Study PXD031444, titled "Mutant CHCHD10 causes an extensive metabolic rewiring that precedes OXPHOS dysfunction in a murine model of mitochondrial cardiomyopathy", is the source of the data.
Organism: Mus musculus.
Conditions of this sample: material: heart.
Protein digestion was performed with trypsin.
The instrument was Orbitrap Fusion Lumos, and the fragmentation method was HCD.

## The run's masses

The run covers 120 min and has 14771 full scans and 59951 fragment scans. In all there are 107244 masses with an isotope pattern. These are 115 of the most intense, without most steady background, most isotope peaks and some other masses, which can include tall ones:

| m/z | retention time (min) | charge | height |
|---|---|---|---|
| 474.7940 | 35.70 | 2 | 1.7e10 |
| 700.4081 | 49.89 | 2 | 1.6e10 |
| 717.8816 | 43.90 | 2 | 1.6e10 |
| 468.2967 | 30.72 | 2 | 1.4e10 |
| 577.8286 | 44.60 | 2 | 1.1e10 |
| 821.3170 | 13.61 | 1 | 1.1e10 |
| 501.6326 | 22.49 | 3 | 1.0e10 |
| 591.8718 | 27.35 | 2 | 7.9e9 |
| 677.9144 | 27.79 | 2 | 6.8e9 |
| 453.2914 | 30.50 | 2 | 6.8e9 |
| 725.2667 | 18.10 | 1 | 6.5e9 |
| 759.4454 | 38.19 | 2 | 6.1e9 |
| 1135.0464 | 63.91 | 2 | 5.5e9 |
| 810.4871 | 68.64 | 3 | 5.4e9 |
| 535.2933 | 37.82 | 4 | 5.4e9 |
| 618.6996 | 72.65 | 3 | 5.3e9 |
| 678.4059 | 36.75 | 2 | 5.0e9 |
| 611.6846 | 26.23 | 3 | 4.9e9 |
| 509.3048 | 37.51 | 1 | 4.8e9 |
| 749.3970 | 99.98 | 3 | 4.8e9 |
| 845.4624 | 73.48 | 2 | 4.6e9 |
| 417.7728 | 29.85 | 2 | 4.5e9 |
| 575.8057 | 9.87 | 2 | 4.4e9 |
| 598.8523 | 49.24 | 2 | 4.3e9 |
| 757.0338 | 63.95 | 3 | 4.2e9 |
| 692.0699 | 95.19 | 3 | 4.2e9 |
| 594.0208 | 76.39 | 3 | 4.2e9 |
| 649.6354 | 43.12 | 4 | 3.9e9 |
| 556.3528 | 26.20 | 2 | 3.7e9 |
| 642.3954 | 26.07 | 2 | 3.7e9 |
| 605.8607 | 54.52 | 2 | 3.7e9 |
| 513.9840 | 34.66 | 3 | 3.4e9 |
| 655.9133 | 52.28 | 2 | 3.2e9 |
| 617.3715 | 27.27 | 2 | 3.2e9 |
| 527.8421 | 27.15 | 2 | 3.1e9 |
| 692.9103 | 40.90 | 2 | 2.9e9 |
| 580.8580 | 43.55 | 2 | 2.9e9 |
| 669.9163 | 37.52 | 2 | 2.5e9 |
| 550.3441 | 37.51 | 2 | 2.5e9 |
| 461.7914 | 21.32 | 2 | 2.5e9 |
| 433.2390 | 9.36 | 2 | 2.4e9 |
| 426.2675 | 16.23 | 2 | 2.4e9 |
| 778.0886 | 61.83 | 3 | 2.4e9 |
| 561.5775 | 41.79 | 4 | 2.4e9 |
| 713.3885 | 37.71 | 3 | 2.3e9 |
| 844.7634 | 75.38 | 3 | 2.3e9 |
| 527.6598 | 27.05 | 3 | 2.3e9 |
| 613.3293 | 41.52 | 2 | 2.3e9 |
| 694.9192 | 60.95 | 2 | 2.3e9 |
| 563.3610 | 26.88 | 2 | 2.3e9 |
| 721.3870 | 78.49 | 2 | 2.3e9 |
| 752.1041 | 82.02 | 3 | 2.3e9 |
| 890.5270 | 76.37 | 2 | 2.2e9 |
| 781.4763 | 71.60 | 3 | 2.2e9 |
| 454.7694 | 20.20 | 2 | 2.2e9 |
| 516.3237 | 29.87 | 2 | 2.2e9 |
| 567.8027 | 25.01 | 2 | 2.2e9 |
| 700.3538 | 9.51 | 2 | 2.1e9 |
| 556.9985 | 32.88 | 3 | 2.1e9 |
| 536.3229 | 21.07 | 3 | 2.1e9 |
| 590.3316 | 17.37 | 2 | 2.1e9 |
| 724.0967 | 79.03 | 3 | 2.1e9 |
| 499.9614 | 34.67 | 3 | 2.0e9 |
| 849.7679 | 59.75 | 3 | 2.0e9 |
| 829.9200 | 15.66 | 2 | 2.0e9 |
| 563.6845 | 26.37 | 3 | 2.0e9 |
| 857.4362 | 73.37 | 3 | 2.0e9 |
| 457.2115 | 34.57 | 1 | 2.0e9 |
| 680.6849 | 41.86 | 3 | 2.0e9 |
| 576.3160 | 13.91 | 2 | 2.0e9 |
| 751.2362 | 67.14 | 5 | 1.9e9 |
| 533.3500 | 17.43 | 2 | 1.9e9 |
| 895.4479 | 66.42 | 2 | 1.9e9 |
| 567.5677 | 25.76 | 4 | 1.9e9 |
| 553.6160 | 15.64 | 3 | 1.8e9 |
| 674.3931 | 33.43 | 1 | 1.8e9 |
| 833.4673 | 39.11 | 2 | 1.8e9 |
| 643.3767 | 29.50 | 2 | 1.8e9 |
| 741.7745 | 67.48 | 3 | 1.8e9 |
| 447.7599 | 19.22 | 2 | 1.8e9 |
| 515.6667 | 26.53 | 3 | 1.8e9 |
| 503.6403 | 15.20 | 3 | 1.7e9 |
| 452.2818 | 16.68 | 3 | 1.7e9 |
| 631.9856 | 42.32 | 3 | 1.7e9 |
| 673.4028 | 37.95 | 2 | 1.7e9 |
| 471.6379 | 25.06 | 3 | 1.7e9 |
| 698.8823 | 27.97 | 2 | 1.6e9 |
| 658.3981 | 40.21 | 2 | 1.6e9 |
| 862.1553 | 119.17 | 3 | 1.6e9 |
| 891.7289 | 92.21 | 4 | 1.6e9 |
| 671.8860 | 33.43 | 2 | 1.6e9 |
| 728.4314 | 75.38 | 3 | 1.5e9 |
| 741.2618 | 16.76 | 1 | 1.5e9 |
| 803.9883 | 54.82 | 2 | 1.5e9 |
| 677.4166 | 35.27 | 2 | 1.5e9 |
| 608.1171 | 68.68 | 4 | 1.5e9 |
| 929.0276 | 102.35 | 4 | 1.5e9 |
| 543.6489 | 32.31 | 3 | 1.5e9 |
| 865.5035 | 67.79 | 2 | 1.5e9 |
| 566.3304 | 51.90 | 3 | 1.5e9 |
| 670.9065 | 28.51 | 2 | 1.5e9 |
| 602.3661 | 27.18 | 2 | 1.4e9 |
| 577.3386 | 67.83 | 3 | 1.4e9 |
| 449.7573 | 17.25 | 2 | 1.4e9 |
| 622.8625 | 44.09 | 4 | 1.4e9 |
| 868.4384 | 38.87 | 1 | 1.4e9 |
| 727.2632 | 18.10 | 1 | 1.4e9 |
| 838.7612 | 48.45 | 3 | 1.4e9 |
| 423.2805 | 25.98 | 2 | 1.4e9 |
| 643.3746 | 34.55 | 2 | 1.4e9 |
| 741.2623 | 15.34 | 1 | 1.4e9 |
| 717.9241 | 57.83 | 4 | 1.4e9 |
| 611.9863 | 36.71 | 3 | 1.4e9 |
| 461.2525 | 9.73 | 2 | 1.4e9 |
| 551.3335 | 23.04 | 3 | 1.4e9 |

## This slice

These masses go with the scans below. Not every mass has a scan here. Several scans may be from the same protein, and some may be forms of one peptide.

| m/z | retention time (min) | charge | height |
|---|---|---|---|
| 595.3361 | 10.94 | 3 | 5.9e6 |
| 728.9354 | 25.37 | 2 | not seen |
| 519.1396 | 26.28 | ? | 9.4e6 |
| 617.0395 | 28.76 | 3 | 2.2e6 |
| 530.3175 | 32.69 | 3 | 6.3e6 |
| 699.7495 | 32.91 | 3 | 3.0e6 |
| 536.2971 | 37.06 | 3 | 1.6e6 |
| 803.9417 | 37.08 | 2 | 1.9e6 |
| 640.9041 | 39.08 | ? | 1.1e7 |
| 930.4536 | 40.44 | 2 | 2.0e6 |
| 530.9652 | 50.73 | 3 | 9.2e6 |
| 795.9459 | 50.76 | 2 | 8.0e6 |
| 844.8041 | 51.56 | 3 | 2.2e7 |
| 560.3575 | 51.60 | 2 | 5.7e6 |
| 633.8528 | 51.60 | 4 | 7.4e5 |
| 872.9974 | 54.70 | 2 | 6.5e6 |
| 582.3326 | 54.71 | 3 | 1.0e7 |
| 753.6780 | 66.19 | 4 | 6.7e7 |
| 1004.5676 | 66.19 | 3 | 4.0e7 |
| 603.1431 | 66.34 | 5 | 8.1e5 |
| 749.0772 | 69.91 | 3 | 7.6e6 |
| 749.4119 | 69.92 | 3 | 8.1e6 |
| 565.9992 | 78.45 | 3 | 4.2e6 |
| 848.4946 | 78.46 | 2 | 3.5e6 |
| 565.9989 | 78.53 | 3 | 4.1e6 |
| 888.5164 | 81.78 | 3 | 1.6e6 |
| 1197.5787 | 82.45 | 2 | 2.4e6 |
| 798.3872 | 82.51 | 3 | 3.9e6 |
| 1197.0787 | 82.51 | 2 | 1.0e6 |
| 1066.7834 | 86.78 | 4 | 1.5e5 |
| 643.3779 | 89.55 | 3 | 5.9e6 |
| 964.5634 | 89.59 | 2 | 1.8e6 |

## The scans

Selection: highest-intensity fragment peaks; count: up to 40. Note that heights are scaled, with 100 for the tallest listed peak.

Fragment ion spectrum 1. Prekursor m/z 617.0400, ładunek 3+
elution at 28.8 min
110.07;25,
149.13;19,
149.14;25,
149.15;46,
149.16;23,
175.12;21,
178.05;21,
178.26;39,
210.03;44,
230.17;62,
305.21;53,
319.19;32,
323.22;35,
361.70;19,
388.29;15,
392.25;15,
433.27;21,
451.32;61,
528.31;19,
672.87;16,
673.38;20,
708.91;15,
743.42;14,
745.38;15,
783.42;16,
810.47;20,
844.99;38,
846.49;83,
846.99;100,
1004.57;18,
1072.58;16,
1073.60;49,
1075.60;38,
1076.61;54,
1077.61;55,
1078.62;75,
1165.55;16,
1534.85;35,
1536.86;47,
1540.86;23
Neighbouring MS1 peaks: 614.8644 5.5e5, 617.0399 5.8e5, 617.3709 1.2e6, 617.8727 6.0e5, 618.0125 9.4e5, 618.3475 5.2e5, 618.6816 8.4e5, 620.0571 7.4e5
What each peak is: {"451.32": "y1 +K[+304.2071]", "708.91": "y6(2+)", "433.27": "b1 +[+304.2071]-Q", "305.21": "cleaved tag"}
Plausible peptides:
1. [+304.2071]-QQFK[+304.2071]EEK[+304.2071] 85%
Source protein: Integrin alpha-7 (Itga7, Q61738)

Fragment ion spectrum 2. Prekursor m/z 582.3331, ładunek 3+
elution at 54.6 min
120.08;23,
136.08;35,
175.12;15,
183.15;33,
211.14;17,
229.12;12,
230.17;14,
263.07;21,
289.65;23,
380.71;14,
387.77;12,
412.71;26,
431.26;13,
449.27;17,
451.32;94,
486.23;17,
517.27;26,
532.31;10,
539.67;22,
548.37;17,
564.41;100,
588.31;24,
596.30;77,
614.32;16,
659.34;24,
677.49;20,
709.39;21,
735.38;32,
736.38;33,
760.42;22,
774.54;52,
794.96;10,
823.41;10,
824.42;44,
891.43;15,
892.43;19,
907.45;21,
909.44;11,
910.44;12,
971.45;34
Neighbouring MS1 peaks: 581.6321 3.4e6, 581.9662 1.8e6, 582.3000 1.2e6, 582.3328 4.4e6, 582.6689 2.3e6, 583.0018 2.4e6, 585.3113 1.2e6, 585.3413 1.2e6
What each peak is: {"451.32": "y1 +K[+304.2071]", "564.41": "y2 +L", "677.49": "y3 +L", "774.54": "y4 +P", "387.77": "y4(2+)", "449.27": "b2 +[+304.2071]-GS", "596.30": "b3 +M[+15.9949]", "709.39": "b4 +I", "824.42": "b5 +D", "971.45": "b6 +M[+15.9949]", "431.26": "b2-H2O", "532.31": "b3-CH4SO", "760.42": "b5-CH4SO", "907.45": "b6-CH4SO", "183.15": "internal PL-CO", "211.14": "internal PL", "229.12": "internal ID", "263.07": "internal DM[+15.9949]"}
Plausible peptides:
1. [+304.2071]-GSM[+15.9949]IDM[+15.9949]PLLK[+304.2071] 99%
Source protein: Citramalyl-CoA lyase, mitochondrial (Clybl, Q8R4N0)

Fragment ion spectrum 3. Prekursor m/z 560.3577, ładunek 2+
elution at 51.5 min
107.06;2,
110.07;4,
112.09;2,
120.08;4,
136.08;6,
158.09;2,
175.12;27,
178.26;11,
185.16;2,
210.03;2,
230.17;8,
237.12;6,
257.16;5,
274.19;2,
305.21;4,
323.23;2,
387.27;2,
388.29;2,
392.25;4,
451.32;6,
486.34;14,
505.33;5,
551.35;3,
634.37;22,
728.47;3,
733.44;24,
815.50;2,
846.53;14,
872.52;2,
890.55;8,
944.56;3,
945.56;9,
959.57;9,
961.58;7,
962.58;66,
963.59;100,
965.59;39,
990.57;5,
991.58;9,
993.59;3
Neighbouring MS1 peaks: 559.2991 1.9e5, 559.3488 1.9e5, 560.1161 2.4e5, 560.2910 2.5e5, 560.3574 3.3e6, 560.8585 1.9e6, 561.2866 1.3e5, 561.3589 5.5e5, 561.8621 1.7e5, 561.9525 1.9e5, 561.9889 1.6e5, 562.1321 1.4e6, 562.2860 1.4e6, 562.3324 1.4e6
What each peak is: {"175.12": "y1 +R", "274.19": "y2 +V", "387.27": "y3 +I", "486.34": "y4 +V", "728.47": "y6 +LE", "392.25": "b1 +[+304.2071]-S", "505.33": "b2 +L", "634.37": "b3 +E", "733.44": "b4 +V", "846.53": "b5 +I", "158.09": "y1-NH3", "257.16": "y2-NH3", "551.35": "precursor-H2O(2+)", "112.09": "R-NH3 immonium", "305.21": "cleaved tag"}
Plausible peptides:
1. [+304.2071]-SLEVIVR 99%
Source protein: Integrin alpha-7 (Itga7, Q61738)

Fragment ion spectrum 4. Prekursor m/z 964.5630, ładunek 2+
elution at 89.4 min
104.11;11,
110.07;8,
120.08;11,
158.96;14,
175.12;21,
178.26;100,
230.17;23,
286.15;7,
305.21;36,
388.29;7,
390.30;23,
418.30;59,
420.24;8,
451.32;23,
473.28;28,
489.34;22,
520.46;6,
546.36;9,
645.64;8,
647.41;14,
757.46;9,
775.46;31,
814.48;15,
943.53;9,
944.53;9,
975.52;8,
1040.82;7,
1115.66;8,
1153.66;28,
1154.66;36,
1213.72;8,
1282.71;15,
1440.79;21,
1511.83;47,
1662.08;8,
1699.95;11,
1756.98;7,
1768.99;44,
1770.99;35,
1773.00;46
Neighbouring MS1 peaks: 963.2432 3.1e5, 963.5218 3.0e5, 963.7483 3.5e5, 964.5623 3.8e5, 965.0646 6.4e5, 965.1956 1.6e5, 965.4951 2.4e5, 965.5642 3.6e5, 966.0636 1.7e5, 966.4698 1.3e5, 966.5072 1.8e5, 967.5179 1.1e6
What each peak is: {"175.12": "y1 +R", "473.28": "y4 +AVQ", "814.48": "y7 +VLE", "943.53": "y8 +E", "1153.66": "y10 +PL", "418.30": "b1 +[+304.2071]-L", "489.34": "b2 +A", "546.36": "b3 +G", "647.41": "b4 +T", "775.46": "b5 +Q", "1213.72": "b9", "286.15": "y2-NH3", "757.46": "b5-H2O", "390.30": "a1", "305.21": "cleaved tag", "944.53": "y8+i", "1154.66": "y10+i"}
Plausible peptides:
1. [+304.2071]-LAGTQPLEVLEAVQR 99%
Source protein: Ubiquitin-like modifier-activating enzyme 1 (Uba1, Q02053)

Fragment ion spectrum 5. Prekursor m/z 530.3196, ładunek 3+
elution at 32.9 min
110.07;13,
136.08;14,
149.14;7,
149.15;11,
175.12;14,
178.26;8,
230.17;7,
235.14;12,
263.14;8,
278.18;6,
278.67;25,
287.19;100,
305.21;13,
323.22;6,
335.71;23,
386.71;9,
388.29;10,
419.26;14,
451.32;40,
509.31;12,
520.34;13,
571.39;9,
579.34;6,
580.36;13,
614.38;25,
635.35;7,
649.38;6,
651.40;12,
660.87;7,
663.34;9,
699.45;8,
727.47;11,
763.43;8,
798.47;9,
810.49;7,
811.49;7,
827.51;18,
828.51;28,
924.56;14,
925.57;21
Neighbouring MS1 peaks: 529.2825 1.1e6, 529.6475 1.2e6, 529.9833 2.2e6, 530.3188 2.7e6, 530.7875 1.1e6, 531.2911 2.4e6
What each peak is: {"451.32": "y1 +K[+304.2071]", "614.38": "y2 +Y", "727.47": "y3 +L", "520.34": "b2 +SK[+304.2071]", "649.38": "b3 +E", "763.43": "b4 +N", "136.08": "Y immonium", "305.21": "cleaved tag"}
Plausible peptides:
1. SK[+304.2071]ENVLYK[+304.2071] 90%
Source protein: 26S proteasome regulatory subunit 4 (Psmc1, P62192)

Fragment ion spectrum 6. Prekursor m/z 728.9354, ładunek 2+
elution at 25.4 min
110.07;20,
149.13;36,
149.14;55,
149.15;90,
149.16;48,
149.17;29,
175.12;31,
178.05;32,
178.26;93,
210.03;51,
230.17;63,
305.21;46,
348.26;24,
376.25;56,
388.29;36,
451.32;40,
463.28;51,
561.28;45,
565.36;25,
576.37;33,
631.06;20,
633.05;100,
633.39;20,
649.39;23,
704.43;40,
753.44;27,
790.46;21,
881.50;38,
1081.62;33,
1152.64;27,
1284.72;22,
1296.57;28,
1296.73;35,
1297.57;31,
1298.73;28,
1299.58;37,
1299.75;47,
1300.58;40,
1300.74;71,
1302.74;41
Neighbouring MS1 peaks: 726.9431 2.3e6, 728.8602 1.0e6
What each peak is: {"451.32": "y1 +K[+304.2071]", "565.36": "y2 +N", "753.44": "y4 +TS", "881.50": "y6 +GA", "1081.62": "y8 +SI", "376.25": "b1 +[+304.2071]-A", "463.28": "b2 +S", "576.37": "b3 +I", "633.39": "b4 +G", "704.43": "b5 +A", "348.26": "a1", "305.21": "cleaved tag"}
Plausible peptides:
1. [+304.2071]-ASIGATSNK[+304.2071] 99%
Source protein: Citramalyl-CoA lyase, mitochondrial (Clybl, Q8R4N0)

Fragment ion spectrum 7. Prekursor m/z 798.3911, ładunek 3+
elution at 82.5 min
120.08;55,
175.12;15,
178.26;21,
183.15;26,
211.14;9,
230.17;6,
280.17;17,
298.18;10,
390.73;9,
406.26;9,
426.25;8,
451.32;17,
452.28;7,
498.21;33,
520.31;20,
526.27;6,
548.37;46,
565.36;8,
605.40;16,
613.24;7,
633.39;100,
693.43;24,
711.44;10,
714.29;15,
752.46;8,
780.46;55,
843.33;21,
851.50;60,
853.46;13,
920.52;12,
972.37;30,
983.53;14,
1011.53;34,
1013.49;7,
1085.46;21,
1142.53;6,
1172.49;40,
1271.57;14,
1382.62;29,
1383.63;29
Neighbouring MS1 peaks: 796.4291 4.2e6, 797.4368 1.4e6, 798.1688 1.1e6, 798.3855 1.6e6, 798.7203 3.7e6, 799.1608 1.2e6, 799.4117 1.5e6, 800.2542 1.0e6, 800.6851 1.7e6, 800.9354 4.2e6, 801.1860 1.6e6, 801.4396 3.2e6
What each peak is: {"175.12": "y1 +R", "498.21": "y3 +C[+57.0215]Y", "613.24": "y4 +D", "714.29": "y5 +T", "843.33": "y6 +E", "972.37": "y7 +E", "1085.46": "y8 +L", "1172.49": "y9 +S", "1382.62": "y11 +PL", "406.26": "b1 +[+304.2071]-T", "520.31": "b3 +GG", "633.39": "b4 +L", "780.46": "b5 +F", "851.50": "b6 +A", "1011.53": "b7 +C[+57.0215]", "605.40": "a4", "752.46": "a5", "983.53": "a7", "183.15": "internal PL-CO", "211.14": "internal PL", "280.17": "internal PLS-H2O", "298.18": "internal PLS", "120.08": "F immonium", "1383.63": "y11+i"}
Plausible peptides:
1. [+304.2071]-TGGLFAC[+57.0215]PLSLEETDC[+57.0215]YR 99%
Source protein: Integrin alpha-7 (Itga7, Q61738)

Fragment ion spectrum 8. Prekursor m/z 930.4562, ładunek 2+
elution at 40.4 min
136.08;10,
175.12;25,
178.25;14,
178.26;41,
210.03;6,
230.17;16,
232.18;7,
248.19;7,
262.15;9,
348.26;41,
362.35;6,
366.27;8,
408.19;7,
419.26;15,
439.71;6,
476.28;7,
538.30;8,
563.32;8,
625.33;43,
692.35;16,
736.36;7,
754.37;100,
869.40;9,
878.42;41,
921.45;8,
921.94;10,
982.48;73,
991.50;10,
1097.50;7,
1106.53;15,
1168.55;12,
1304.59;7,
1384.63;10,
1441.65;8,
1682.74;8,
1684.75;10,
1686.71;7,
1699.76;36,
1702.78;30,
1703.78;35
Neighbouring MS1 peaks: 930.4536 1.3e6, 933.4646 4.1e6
What each peak is: {"175.12": "y1 +R", "262.15": "y2 +S", "538.30": "y4 +LY", "625.33": "y5 +S", "754.37": "y6 +E", "869.40": "y7 +D", "982.48": "y8 +I", "1097.50": "y9 +D", "1168.55": "y10 +A", "1384.63": "y12 +SE", "1441.65": "y13 +G", "419.26": "b1 +[+304.2071]-N", "476.28": "b2 +G", "563.32": "b3 +S", "692.35": "b4 +E", "878.42": "b6 +AD", "991.50": "b7 +I", "1106.53": "b8 +D", "408.19": "y3-NH3", "736.36": "y6-H2O", "1304.59": "b10-H2O", "921.45": "precursor-H2O(2+)", "921.94": "precursor-NH3(2+)", "136.08": "Y immonium"}
Plausible peptides:
1. [+304.2071]-NGSEADIDESLYSR 99%
Source protein: Ubiquitin-like modifier-activating enzyme 1 (Uba1, Q02053)

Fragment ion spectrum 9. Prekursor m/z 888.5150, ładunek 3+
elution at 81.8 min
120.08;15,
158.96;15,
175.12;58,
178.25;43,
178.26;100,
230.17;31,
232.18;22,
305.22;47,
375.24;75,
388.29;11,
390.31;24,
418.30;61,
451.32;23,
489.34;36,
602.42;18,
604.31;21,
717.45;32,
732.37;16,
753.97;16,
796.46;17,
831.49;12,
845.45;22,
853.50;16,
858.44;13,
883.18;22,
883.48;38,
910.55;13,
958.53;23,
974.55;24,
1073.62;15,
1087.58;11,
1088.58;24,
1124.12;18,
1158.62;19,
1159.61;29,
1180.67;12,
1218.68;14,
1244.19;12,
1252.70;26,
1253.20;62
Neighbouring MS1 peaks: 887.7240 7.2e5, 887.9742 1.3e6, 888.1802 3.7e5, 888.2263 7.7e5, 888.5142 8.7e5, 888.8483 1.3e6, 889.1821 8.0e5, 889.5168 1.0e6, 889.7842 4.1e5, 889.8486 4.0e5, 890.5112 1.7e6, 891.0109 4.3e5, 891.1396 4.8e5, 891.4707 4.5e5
What each peak is: {"175.12": "y1 +R", "375.24": "y3 +SL", "604.31": "y6 +GGD", "732.37": "y7 +Q", "845.45": "y8 +L", "958.53": "y9 +L", "1087.58": "y10 +E", "1158.62": "y11 +A", "418.30": "b1 +[+304.2071]-L", "489.34": "b2 +A", "602.42": "b3 +I", "717.45": "b4 +D", "831.49": "b5 +N", "1073.62": "b7 +LE", "853.50": "b10(2+) +K[+304.2071]AE", "390.31": "a1", "305.22": "cleaved tag"}
Plausible peptides:
1. [+304.2071]-LAIDNLEK[+304.2071]AELLQGGDSLR 99%
Source protein: Vesicle transport protein SEC20 (Bnip1, Q6QD59)

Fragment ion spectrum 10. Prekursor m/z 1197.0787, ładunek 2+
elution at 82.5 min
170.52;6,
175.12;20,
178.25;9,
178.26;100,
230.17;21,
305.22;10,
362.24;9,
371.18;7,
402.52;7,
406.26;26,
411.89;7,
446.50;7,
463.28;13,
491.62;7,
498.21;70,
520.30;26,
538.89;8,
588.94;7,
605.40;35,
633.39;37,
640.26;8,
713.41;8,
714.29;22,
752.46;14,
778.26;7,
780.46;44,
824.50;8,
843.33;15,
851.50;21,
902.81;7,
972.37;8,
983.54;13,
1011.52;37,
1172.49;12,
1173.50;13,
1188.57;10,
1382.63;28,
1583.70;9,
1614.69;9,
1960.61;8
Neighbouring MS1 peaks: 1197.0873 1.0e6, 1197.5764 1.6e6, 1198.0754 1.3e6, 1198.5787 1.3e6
Same neutral mass as scan 7, at another charge and at about the same time. Shared peaks include scan 7's b7, y1, y3, y5, y6, y7, y9 and y11.
What each peak is: {"175.12": "y1 +R", "498.21": "y3 +C[+57.0215]Y", "714.29": "y5 +TD", "843.33": "y6 +E", "972.37": "y7 +E", "1172.49": "y9 +SL", "1382.63": "y11 +PL", "406.26": "b1 +[+304.2071]-T", "463.28": "b2 +G", "520.30": "b3 +G", "633.39": "b4 +L", "780.46": "b5 +F", "851.50": "b6 +A", "1011.52": "b7 +C[+57.0215]", "605.40": "a4", "752.46": "a5", "983.54": "a7", "371.18": "internal C[+57.0215]PL", "305.22": "cleaved tag", "1173.50": "y9+i"}
Plausible peptides:
1. [+304.2071]-TGGLFAC[+57.0215]PLSLEETDC[+57.0215]YR 99%
Source protein: Integrin alpha-7 (Itga7, Q61738)

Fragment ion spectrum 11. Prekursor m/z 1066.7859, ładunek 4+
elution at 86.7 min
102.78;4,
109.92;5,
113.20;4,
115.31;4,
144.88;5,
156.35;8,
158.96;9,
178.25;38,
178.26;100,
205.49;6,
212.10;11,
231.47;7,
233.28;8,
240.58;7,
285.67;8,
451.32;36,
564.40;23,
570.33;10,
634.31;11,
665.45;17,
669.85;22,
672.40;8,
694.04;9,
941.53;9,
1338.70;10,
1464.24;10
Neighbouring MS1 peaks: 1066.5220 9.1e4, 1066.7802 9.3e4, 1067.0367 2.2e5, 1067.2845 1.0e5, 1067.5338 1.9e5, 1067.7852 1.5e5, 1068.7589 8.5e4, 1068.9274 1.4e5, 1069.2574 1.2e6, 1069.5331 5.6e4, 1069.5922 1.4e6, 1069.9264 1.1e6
What each peak is: {"451.32": "y1 +K[+304.2071]", "564.40": "y2 +L", "665.45": "y3 +T", "941.53": "y5 +EM[+15.9949]", "1338.70": "y9", "669.85": "y9(2+)", "570.33": "b2 +[+304.2071]-HQ", "285.67": "b2(2+)", "634.31": "b7(2+)"}
Plausible peptides:
1. [+304.2071]-HQYYNQEWTLWDRFEVQGLQPNGEEM[+15.9949]TLK[+304.2071] 90%
Source protein: Ubiquitin-like modifier-activating enzyme 1 (Uba1, Q02053)

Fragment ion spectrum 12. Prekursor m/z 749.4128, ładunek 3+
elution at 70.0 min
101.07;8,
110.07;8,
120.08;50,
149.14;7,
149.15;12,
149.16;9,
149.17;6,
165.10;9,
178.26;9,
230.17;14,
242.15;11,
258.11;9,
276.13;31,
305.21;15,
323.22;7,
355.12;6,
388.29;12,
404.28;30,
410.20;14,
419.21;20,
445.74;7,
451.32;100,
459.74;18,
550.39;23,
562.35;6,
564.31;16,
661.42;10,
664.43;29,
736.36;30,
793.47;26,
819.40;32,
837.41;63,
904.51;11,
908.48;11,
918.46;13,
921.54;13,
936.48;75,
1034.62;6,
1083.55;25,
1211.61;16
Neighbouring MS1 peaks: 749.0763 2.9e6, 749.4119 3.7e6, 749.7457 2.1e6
What each peak is: {"451.32": "y1 +K[+304.2071]", "550.39": "y2 +V", "664.43": "y3 +N", "793.47": "y4 +E", "921.54": "y5 +Q", "1034.62": "y6 +L", "404.28": "b1 +[+304.2071]-V", "564.31": "b2 +C[+57.0215]", "736.36": "b4 +GD", "837.41": "b5 +T", "936.48": "b6 +V", "1083.55": "b7 +F", "1211.61": "b8 +Q", "904.51": "y5-NH3", "819.40": "b5-H2O", "918.46": "b6-H2O", "908.48": "a6", "242.15": "internal QL", "258.11": "internal QE", "276.13": "internal FQ", "101.07": "Q immonium", "120.08": "F immonium", "305.21": "cleaved tag"}
Plausible peptides:
1. [+304.2071]-VC[+57.0215]GDTVFQLQENVK[+304.2071] selected as M+1 99%
Source protein: Integrin alpha-7 (Itga7, Q61738)

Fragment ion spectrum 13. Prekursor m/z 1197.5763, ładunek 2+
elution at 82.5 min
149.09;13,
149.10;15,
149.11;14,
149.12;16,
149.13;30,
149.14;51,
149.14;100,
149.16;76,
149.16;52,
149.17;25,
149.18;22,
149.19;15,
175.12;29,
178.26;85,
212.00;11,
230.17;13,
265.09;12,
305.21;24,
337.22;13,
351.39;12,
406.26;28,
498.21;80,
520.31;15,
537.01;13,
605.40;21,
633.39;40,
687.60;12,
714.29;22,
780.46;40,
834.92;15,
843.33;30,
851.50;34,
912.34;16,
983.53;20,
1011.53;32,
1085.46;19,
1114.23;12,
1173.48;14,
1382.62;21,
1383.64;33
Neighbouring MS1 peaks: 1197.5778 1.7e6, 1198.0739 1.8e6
What each peak is: {"175.12": "y1 +R", "498.21": "y3 +C[+57.0215]Y", "714.29": "y5 +TD", "843.33": "y6 +E", "1085.46": "y8 +LE", "1382.62": "y11 +PLS", "406.26": "b1 +[+304.2071]-T", "520.31": "b3 +GG", "633.39": "b4 +L", "780.46": "b5 +F", "851.50": "b6 +A", "1011.53": "b7 +C[+57.0215]", "605.40": "a4", "983.53": "a7", "305.21": "cleaved tag"}
Plausible peptides:
1. [+304.2071]-TGGLFAC[+57.0215]PLSLEETDC[+57.0215]YR selected as M+1 99%
Source protein: Integrin alpha-7 (Itga7, Q61738)

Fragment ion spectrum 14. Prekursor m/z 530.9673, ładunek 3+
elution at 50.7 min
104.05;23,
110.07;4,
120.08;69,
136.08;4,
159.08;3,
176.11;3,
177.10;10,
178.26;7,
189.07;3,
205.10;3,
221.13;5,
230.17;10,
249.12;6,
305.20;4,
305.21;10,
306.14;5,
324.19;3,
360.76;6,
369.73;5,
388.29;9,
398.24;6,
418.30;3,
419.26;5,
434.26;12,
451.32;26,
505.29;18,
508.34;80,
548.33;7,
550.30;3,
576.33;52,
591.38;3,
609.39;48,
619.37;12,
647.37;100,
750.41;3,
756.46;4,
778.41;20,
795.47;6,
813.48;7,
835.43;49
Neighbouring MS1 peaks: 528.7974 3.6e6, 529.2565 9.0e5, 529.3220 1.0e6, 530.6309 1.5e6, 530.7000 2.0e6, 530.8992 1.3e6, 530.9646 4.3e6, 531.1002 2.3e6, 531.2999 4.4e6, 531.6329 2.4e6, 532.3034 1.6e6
What each peak is: {"451.32": "y1 +K[+304.2071]", "508.34": "y2 +G", "609.39": "y3 +T", "305.20": "y3(2+)", "756.46": "y4 +F", "813.48": "y5 +G", "434.26": "b1 +[+304.2071]-E", "505.29": "b2 +A", "576.33": "b3 +A", "647.37": "b4 +A", "778.41": "b5 +M", "835.43": "b6 +G", "591.38": "y3-H2O", "369.73": "y4-H2O(2+)", "795.47": "y5-H2O", "398.24": "y5-H2O(2+)", "548.33": "a3", "619.37": "a4", "750.41": "a5", "159.08": "internal TG", "177.10": "internal GF-CO", "189.07": "internal MG", "205.10": "internal GF", "221.13": "internal FT-CO", "249.12": "internal FT", "306.14": "internal GFT", "104.05": "M immonium", "120.08": "F immonium", "305.21": "cleaved tag"}
Plausible peptides:
1. [+304.2071]-EAAAMGFTGK[+304.2071] 99%
Source protein: Citramalyl-CoA lyase, mitochondrial (Clybl, Q8R4N0)

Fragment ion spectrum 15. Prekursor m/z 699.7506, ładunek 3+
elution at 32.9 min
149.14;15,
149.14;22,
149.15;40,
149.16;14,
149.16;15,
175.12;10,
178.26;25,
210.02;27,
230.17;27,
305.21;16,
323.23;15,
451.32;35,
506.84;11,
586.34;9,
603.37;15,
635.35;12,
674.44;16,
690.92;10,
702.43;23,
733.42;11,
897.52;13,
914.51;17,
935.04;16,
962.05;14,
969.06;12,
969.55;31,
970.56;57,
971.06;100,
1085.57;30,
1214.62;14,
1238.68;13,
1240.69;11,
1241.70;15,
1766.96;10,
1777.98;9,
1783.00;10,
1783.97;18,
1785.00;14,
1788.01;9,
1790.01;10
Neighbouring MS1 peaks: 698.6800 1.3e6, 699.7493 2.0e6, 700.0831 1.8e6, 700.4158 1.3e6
What each peak is: {"451.32": "y1 +K[+304.2071]", "506.84": "y3(2+) +EK[+304.2071]", "971.06": "y12(2+)", "603.37": "b5", "702.43": "b6 +V", "970.56": "b9 +PGN", "1085.57": "b10 +D", "1214.62": "b11 +E", "962.05": "y12-H2O(2+)", "586.34": "b5-NH3", "674.44": "a6", "305.21": "cleaved tag"}
Plausible peptides:
1. RAVLYVPGNDEK[+304.2071]K[+304.2071] 99%
Source protein: Citramalyl-CoA lyase, mitochondrial (Clybl, Q8R4N0)

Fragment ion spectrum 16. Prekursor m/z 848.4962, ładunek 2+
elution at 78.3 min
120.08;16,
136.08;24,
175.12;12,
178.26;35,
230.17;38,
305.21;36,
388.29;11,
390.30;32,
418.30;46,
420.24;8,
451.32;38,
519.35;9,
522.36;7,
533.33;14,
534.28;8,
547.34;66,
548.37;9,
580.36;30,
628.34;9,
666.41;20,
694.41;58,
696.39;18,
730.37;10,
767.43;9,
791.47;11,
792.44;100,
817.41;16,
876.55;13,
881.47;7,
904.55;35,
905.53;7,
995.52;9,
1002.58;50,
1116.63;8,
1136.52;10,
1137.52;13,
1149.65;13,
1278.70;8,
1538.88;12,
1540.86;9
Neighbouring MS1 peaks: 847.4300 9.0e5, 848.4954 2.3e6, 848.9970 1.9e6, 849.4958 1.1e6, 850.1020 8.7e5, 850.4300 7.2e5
What each peak is: {"451.32": "y1 +K[+304.2071]", "580.36": "y2 +E", "792.44": "y4 +PD", "905.53": "y5 +L", "1002.58": "y6 +P", "1149.65": "y7 +F", "1278.70": "y8 +E", "418.30": "b1 +[+304.2071]-I", "547.34": "b2 +E", "694.41": "b3 +F", "791.47": "b4 +P", "904.55": "b5 +L", "1116.63": "b7 +PD", "390.30": "a1", "519.35": "a2", "666.41": "a3", "876.55": "a5", "120.08": "F immonium", "305.21": "cleaved tag"}
Plausible peptides:
1. [+304.2071]-IEFPLPDEK[+304.2071] 99%
Source protein: 26S proteasome regulatory subunit 4 (Psmc1, P62192)

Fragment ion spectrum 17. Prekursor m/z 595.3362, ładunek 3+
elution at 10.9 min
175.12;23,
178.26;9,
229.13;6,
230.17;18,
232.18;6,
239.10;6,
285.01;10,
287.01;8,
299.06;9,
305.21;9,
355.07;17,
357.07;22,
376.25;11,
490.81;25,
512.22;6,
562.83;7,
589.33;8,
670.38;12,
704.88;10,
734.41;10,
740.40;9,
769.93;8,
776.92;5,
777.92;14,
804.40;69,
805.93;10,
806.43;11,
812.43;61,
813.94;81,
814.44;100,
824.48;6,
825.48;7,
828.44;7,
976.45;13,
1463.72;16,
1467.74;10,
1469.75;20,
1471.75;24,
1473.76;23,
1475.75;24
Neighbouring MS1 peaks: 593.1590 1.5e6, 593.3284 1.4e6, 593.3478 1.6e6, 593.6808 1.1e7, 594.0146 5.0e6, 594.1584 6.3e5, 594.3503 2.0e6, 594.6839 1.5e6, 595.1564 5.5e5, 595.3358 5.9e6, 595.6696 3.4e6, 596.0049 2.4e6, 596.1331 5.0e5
What each peak is: {"175.12": "y1 +R", "804.40": "y9", "976.45": "y11 +GN[+0.9840]", "704.88": "y12(2+) +K[+304.2071]", "376.25": "b1 +[+304.2071]-A", "490.81": "b4(2+) +K[+304.2071]GN[+0.9840]", "562.83": "b6(2+) +GS", "670.38": "b8(2+) +SQ", "734.41": "b10(2+) +AG", "769.93": "b11(2+) +A", "229.13": "y2-NH3", "589.33": "precursor-H2O(3+)", "305.21": "cleaved tag"}
Plausible peptides:
1. [+304.2071]-AK[+304.2071]GN[+0.9840]GSSQAGAAR 98%
Source protein: Ras-related protein Rab-21 (Rab21, P35282)

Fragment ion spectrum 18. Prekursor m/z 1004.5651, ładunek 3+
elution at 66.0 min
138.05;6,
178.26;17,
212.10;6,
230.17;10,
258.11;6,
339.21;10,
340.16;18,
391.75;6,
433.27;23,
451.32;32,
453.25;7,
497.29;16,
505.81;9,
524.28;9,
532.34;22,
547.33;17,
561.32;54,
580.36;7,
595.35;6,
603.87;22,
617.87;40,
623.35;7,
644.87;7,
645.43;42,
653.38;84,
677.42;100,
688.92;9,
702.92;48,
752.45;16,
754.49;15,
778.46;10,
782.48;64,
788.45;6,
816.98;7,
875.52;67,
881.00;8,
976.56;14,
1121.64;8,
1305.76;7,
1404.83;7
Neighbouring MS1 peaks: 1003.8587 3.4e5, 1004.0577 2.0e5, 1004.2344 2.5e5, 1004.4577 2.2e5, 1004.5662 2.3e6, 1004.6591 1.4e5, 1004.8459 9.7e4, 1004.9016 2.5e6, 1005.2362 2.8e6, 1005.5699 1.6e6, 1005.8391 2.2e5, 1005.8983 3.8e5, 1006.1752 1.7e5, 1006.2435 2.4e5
What each peak is: {"451.32": "y1 +K[+304.2071]", "580.36": "y2 +E", "677.42": "y3 +P", "339.21": "y3(2+)", "778.46": "y4 +T", "875.52": "y5 +P", "976.56": "y6 +T", "433.27": "b1 +[+304.2071]-Q", "532.34": "b2 +V", "645.43": "b3 +I", "782.48": "b4 +H", "391.75": "b4(2+)", "497.29": "b6(2+) +PN", "1121.64": "b7 +Q", "561.32": "b7(2+)", "617.87": "b8(2+) +I", "1305.76": "b9 +A", "653.38": "b9(2+)", "1404.83": "b10 +V", "702.92": "b10(2+)", "752.45": "b11(2+) +V", "881.00": "b13(2+) +QE", "644.87": "b9-NH3(2+)", "754.49": "a4", "212.10": "internal PN", "258.11": "internal QE", "340.16": "internal PNQ", "453.25": "internal PNQI", "524.28": "internal PNQIA", "623.35": "internal PNQIAV"}
Plausible peptides:
1. [+304.2071]-QVIHPNQIAVVQEQFTPTPEK[+304.2071] 99%
Source protein: Citramalyl-CoA lyase, mitochondrial (Clybl, Q8R4N0)

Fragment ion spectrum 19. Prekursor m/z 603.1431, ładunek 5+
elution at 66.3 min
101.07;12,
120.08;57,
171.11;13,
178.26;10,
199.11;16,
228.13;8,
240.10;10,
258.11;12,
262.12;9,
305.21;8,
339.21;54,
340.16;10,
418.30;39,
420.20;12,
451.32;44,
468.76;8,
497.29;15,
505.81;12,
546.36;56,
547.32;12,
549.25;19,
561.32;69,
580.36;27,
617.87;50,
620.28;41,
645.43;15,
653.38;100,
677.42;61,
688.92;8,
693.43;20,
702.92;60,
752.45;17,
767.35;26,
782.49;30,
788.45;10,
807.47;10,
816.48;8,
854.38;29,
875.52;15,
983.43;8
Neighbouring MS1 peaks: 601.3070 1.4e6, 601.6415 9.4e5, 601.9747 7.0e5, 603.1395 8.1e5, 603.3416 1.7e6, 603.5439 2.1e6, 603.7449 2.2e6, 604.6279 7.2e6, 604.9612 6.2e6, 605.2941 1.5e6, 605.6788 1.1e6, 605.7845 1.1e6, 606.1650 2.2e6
The same neutral mass as scan 18, at another charge and at about the same time. The peaks in common include that scan's b9(2+), b10(2+), b11(2+), y1, y2, y3, y3(2+) and y5.
What each peak is: {"451.32": "y1 +K[+304.2071]", "580.36": "y2 +E", "677.42": "y3 +P", "339.21": "y3(2+)", "875.52": "y5 +PT", "645.43": "b3 +[+304.2071]-QVI", "782.49": "b4 +H", "497.29": "b6(2+) +PN", "561.32": "b7(2+) +Q", "617.87": "b8(2+) +I", "653.38": "b9(2+) +A", "702.92": "b10(2+) +V", "752.45": "b11(2+) +V", "816.48": "b12(2+) +Q", "807.47": "b12-H2O(2+)", "171.11": "internal AV", "199.11": "internal TP", "228.13": "internal VQ", "240.10": "internal QE-H2O", "258.11": "internal QE", "340.16": "internal PNQ", "101.07": "Q immonium", "120.08": "F immonium", "305.21": "cleaved tag"}
Plausible peptides:
1. [+304.2071]-QVIHPNQIAVVQEQFTPTPEK[+304.2071] 95%
Source protein: Citramalyl-CoA lyase, mitochondrial (Clybl, Q8R4N0)

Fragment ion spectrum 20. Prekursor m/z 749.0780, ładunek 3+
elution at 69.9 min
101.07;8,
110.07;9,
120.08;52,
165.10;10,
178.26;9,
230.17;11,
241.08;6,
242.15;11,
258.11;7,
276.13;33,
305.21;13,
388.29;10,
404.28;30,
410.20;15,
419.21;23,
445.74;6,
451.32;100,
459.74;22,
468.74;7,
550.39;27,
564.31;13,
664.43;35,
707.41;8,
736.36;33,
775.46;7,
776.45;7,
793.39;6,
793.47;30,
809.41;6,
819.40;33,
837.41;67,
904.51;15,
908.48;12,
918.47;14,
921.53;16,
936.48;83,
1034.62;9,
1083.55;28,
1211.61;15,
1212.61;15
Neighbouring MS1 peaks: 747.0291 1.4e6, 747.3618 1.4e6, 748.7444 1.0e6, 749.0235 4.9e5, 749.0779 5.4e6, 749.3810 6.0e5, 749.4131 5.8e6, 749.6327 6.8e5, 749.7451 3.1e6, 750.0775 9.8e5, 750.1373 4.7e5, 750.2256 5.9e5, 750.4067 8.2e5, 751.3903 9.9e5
What each peak is: {"451.32": "y1 +K[+304.2071]", "550.39": "y2 +V", "664.43": "y3 +N", "793.47": "y4 +E", "921.53": "y5 +Q", "1034.62": "y6 +L", "404.28": "b1 +[+304.2071]-V", "564.31": "b2 +C[+57.0215]", "736.36": "b4 +GD", "837.41": "b5 +T", "936.48": "b6 +V", "1083.55": "b7 +F", "1211.61": "b8 +Q", "775.46": "y4-H2O", "776.45": "y4-NH3", "904.51": "y5-NH3", "819.40": "b5-H2O", "918.47": "b6-H2O", "809.41": "a5", "908.48": "a6", "242.15": "internal QL", "258.11": "internal QE", "276.13": "internal FQ", "101.07": "Q immonium", "120.08": "F immonium", "305.21": "cleaved tag", "1212.61": "b8+i"}
Plausible peptides:
1. [+304.2071]-VC[+57.0215]GDTVFQLQENVK[+304.2071] 99%
Source protein: Integrin alpha-7 (Itga7, Q61738)

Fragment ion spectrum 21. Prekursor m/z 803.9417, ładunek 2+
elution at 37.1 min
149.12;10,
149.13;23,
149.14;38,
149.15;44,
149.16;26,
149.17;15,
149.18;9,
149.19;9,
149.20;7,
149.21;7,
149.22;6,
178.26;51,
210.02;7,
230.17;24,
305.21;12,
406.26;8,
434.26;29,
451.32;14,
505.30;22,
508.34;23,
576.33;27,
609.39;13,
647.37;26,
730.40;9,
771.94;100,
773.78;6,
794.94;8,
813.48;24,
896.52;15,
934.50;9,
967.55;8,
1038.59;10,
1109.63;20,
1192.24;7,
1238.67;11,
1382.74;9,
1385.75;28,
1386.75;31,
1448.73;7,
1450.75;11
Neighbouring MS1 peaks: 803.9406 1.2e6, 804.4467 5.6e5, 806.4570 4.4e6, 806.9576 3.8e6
Relative to scan 14, the neutral mass is about 15.99 Da heavier. Shared peaks include that scan's b1, b2, b3, b4, y1, y2, y3 and y5.
What each peak is: {"451.32": "y1 +K[+304.2071]", "508.34": "y2 +G", "609.39": "y3 +T", "813.48": "y5 +GF", "434.26": "b1 +[+304.2071]-E", "505.30": "b2 +A", "576.33": "b3 +A", "647.37": "b4 +A", "896.52": "y6-CH4SO", "967.55": "y7-CH4SO", "1038.59": "y8-CH4SO", "1109.63": "y9-CH4SO", "730.40": "b5-CH4SO", "934.50": "b7-CH4SO", "406.26": "a1", "771.94": "precursor-CH4SO(2+)", "794.94": "precursor-H2O(2+)", "305.21": "cleaved tag"}
Plausible peptides:
1. [+304.2071]-EAAAM[+15.9949]GFTGK[+304.2071] 99%
Source protein: Citramalyl-CoA lyase, mitochondrial (Clybl, Q8R4N0)

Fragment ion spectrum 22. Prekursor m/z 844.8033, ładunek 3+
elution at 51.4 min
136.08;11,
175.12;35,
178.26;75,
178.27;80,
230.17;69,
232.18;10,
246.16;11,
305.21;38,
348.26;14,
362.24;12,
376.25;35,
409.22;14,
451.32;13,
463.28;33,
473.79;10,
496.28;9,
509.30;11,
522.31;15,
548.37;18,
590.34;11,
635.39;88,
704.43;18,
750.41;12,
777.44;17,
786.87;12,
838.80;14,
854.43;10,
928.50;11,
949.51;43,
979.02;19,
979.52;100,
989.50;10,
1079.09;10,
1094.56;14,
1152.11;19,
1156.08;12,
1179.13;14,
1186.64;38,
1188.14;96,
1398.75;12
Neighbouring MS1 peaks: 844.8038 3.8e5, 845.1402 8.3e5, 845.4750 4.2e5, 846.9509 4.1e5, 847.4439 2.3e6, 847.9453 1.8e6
Compared with scan 6, this peptide measures about 1075.53 Da heavier. Recurring here: scan 6's b1, b2 and b5.
What each peak is: {"175.12": "y1 +R", "246.16": "y2 +A", "409.22": "y3 +Y", "522.31": "y4 +L", "635.39": "y5 +I", "750.41": "y6 +D", "979.52": "y8 +TQ", "1094.56": "y9 +D", "979.02": "y15(2+)", "1079.09": "y17(2+) +SI", "376.25": "b1 +[+304.2071]-A", "463.28": "b2 +S", "704.43": "b5 +IGA", "777.44": "b10(2+)", "949.51": "b13(2+) +TQD", "348.26": "a1", "548.37": "a3", "838.80": "precursor-H2O(3+)", "136.08": "Y immonium", "305.21": "cleaved tag"}
Plausible peptides:
1. [+304.2071]-ASIGATSNK[+304.2071]DTQDILYAR 99%
Source protein: Citramalyl-CoA lyase, mitochondrial (Clybl, Q8R4N0)

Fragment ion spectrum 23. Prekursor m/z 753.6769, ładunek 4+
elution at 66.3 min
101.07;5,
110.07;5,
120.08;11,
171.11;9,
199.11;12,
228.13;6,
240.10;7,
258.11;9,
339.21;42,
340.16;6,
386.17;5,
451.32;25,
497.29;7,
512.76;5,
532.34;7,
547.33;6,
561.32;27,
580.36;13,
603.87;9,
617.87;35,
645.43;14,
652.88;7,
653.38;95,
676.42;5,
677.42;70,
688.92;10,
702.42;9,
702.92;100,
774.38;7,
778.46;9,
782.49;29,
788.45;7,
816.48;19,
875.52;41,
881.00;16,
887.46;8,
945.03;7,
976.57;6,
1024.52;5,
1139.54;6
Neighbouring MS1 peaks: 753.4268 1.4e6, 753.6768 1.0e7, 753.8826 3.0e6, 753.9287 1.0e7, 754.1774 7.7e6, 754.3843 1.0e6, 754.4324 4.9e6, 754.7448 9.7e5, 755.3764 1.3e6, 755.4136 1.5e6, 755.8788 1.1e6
Same neutral mass as scan 19, in a different charge state and at about the same time. Recurring here: scan 19's b9(2+), b10(2+), b12(2+), y1, y2, y3, y3(2+) and y5.
What each peak is: {"451.32": "y1 +K[+304.2071]", "580.36": "y2 +E", "677.42": "y3 +P", "339.21": "y3(2+)", "778.46": "y4 +T", "875.52": "y5 +P", "976.57": "y6 +T", "532.34": "b2 +[+304.2071]-QV", "645.43": "b3 +I", "782.49": "b4 +H", "497.29": "b6(2+) +PN", "561.32": "b7(2+) +Q", "617.87": "b8(2+) +I", "653.38": "b9(2+) +A", "702.92": "b10(2+) +V", "816.48": "b12(2+) +VQ", "881.00": "b13(2+) +E", "945.03": "b14(2+) +Q", "171.11": "internal AV", "199.11": "internal TP", "228.13": "internal VQ", "240.10": "internal QE-H2O", "258.11": "internal QE", "340.16": "internal PNQ", "386.17": "internal QEQ", "101.07": "Q immonium", "110.07": "H immonium", "120.08": "F immonium"}
Plausible peptides:
1. [+304.2071]-QVIHPNQIAVVQEQFTPTPEK[+304.2071] 99%
Source protein: Citramalyl-CoA lyase, mitochondrial (Clybl, Q8R4N0)

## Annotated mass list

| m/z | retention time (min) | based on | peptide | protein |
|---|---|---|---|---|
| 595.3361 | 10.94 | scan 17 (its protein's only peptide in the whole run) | [+304.2071]-AK[+304.2071]GN[+0.9840]GSSQAGAAR | Rab21 (rests on one peptide) |
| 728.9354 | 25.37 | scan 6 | [+304.2071]-ASIGATSNK[+304.2071] | Clybl |
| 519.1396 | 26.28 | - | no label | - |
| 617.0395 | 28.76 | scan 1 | [+304.2071]-QQFK[+304.2071]EEK[+304.2071] | Itga7 |
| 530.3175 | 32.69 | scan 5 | SK[+304.2071]ENVLYK[+304.2071] | Psmc1 |
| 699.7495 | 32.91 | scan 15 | RAVLYVPGNDEK[+304.2071]K[+304.2071] | Clybl |
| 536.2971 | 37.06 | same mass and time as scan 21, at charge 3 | [+304.2071]-EAAAM[+15.9949]GFTGK[+304.2071] | Clybl |
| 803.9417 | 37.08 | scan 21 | [+304.2071]-EAAAM[+15.9949]GFTGK[+304.2071] | Clybl |
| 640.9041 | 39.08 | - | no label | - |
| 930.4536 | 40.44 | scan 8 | [+304.2071]-NGSEADIDESLYSR | Uba1 |
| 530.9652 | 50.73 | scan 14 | [+304.2071]-EAAAMGFTGK[+304.2071] | Clybl |
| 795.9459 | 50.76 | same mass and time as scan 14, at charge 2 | [+304.2071]-EAAAMGFTGK[+304.2071] | Clybl |
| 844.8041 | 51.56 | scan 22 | [+304.2071]-ASIGATSNK[+304.2071]DTQDILYAR | Clybl |
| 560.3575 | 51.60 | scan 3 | [+304.2071]-SLEVIVR | Itga7 |
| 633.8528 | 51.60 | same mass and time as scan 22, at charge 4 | [+304.2071]-ASIGATSNK[+304.2071]DTQDILYAR | Clybl |
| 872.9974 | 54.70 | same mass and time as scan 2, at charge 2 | [+304.2071]-GSM[+15.9949]IDM[+15.9949]PLLK[+304.2071] | Clybl |
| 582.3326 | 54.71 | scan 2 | [+304.2071]-GSM[+15.9949]IDM[+15.9949]PLLK[+304.2071] | Clybl |
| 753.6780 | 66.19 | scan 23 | [+304.2071]-QVIHPNQIAVVQEQFTPTPEK[+304.2071] | Clybl |
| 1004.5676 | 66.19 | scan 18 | [+304.2071]-QVIHPNQIAVVQEQFTPTPEK[+304.2071] | Clybl |
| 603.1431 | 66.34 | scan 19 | [+304.2071]-QVIHPNQIAVVQEQFTPTPEK[+304.2071] | Clybl |
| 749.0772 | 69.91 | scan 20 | [+304.2071]-VC[+57.0215]GDTVFQLQENVK[+304.2071] | Itga7 |
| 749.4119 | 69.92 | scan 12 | [+304.2071]-VC[+57.0215]GDTVFQLQENVK[+304.2071] selected as M+1 | Itga7 |
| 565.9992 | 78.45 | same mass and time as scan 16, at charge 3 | [+304.2071]-IEFPLPDEK[+304.2071] | Psmc1 |
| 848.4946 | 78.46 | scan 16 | [+304.2071]-IEFPLPDEK[+304.2071] | Psmc1 |
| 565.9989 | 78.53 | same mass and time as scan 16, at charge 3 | [+304.2071]-IEFPLPDEK[+304.2071] | Psmc1 |
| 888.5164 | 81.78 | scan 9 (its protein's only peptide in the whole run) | [+304.2071]-LAIDNLEK[+304.2071]AELLQGGDSLR | Bnip1 (rests on one peptide) |
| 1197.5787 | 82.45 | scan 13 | [+304.2071]-TGGLFAC[+57.0215]PLSLEETDC[+57.0215]YR selected as M+1 | Itga7 |
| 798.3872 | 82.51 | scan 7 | [+304.2071]-TGGLFAC[+57.0215]PLSLEETDC[+57.0215]YR | Itga7 |
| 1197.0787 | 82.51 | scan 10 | [+304.2071]-TGGLFAC[+57.0215]PLSLEETDC[+57.0215]YR | Itga7 |
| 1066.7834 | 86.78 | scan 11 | [+304.2071]-HQYYNQEWTLWDRFEVQGLQPNGEEM[+15.9949]TLK[+304.2071] | Uba1 |
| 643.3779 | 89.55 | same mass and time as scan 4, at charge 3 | [+304.2071]-LAGTQPLEVLEAVQR | Uba1 |
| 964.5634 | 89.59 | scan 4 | [+304.2071]-LAGTQPLEVLEAVQR | Uba1 |

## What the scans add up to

- Scans 1, 3, 7, 10, 12, 13 and 20: 4 peptides of Integrin alpha-7 (Itga7, Q61738). These scans cover residues 88-105, 614-627, 1035-1041 and 1131-1137 of its 1179 residues.
- Scans 2, 6, 14, 15, 18, 19, 21, 22 and 23: 6 peptides of Citramalyl-CoA lyase, mitochondrial (Clybl, Q8R4N0). These scans cover residues 44-56, 207-224, 258-288 and 314-323 of its 338 residues.
- Scans 4, 8 and 11: 3 peptides of Ubiquitin-like modifier-activating enzyme 1 (Uba1, Q02053). These scans cover residues 44-57, 679-693 and 945-973 of its 1058 residues.
- Scans 5 and 16: 2 peptides of 26S proteasome regulatory subunit 4 (Psmc1, P62192). These scans cover residues 351-359 and 422-429 of its 440 residues.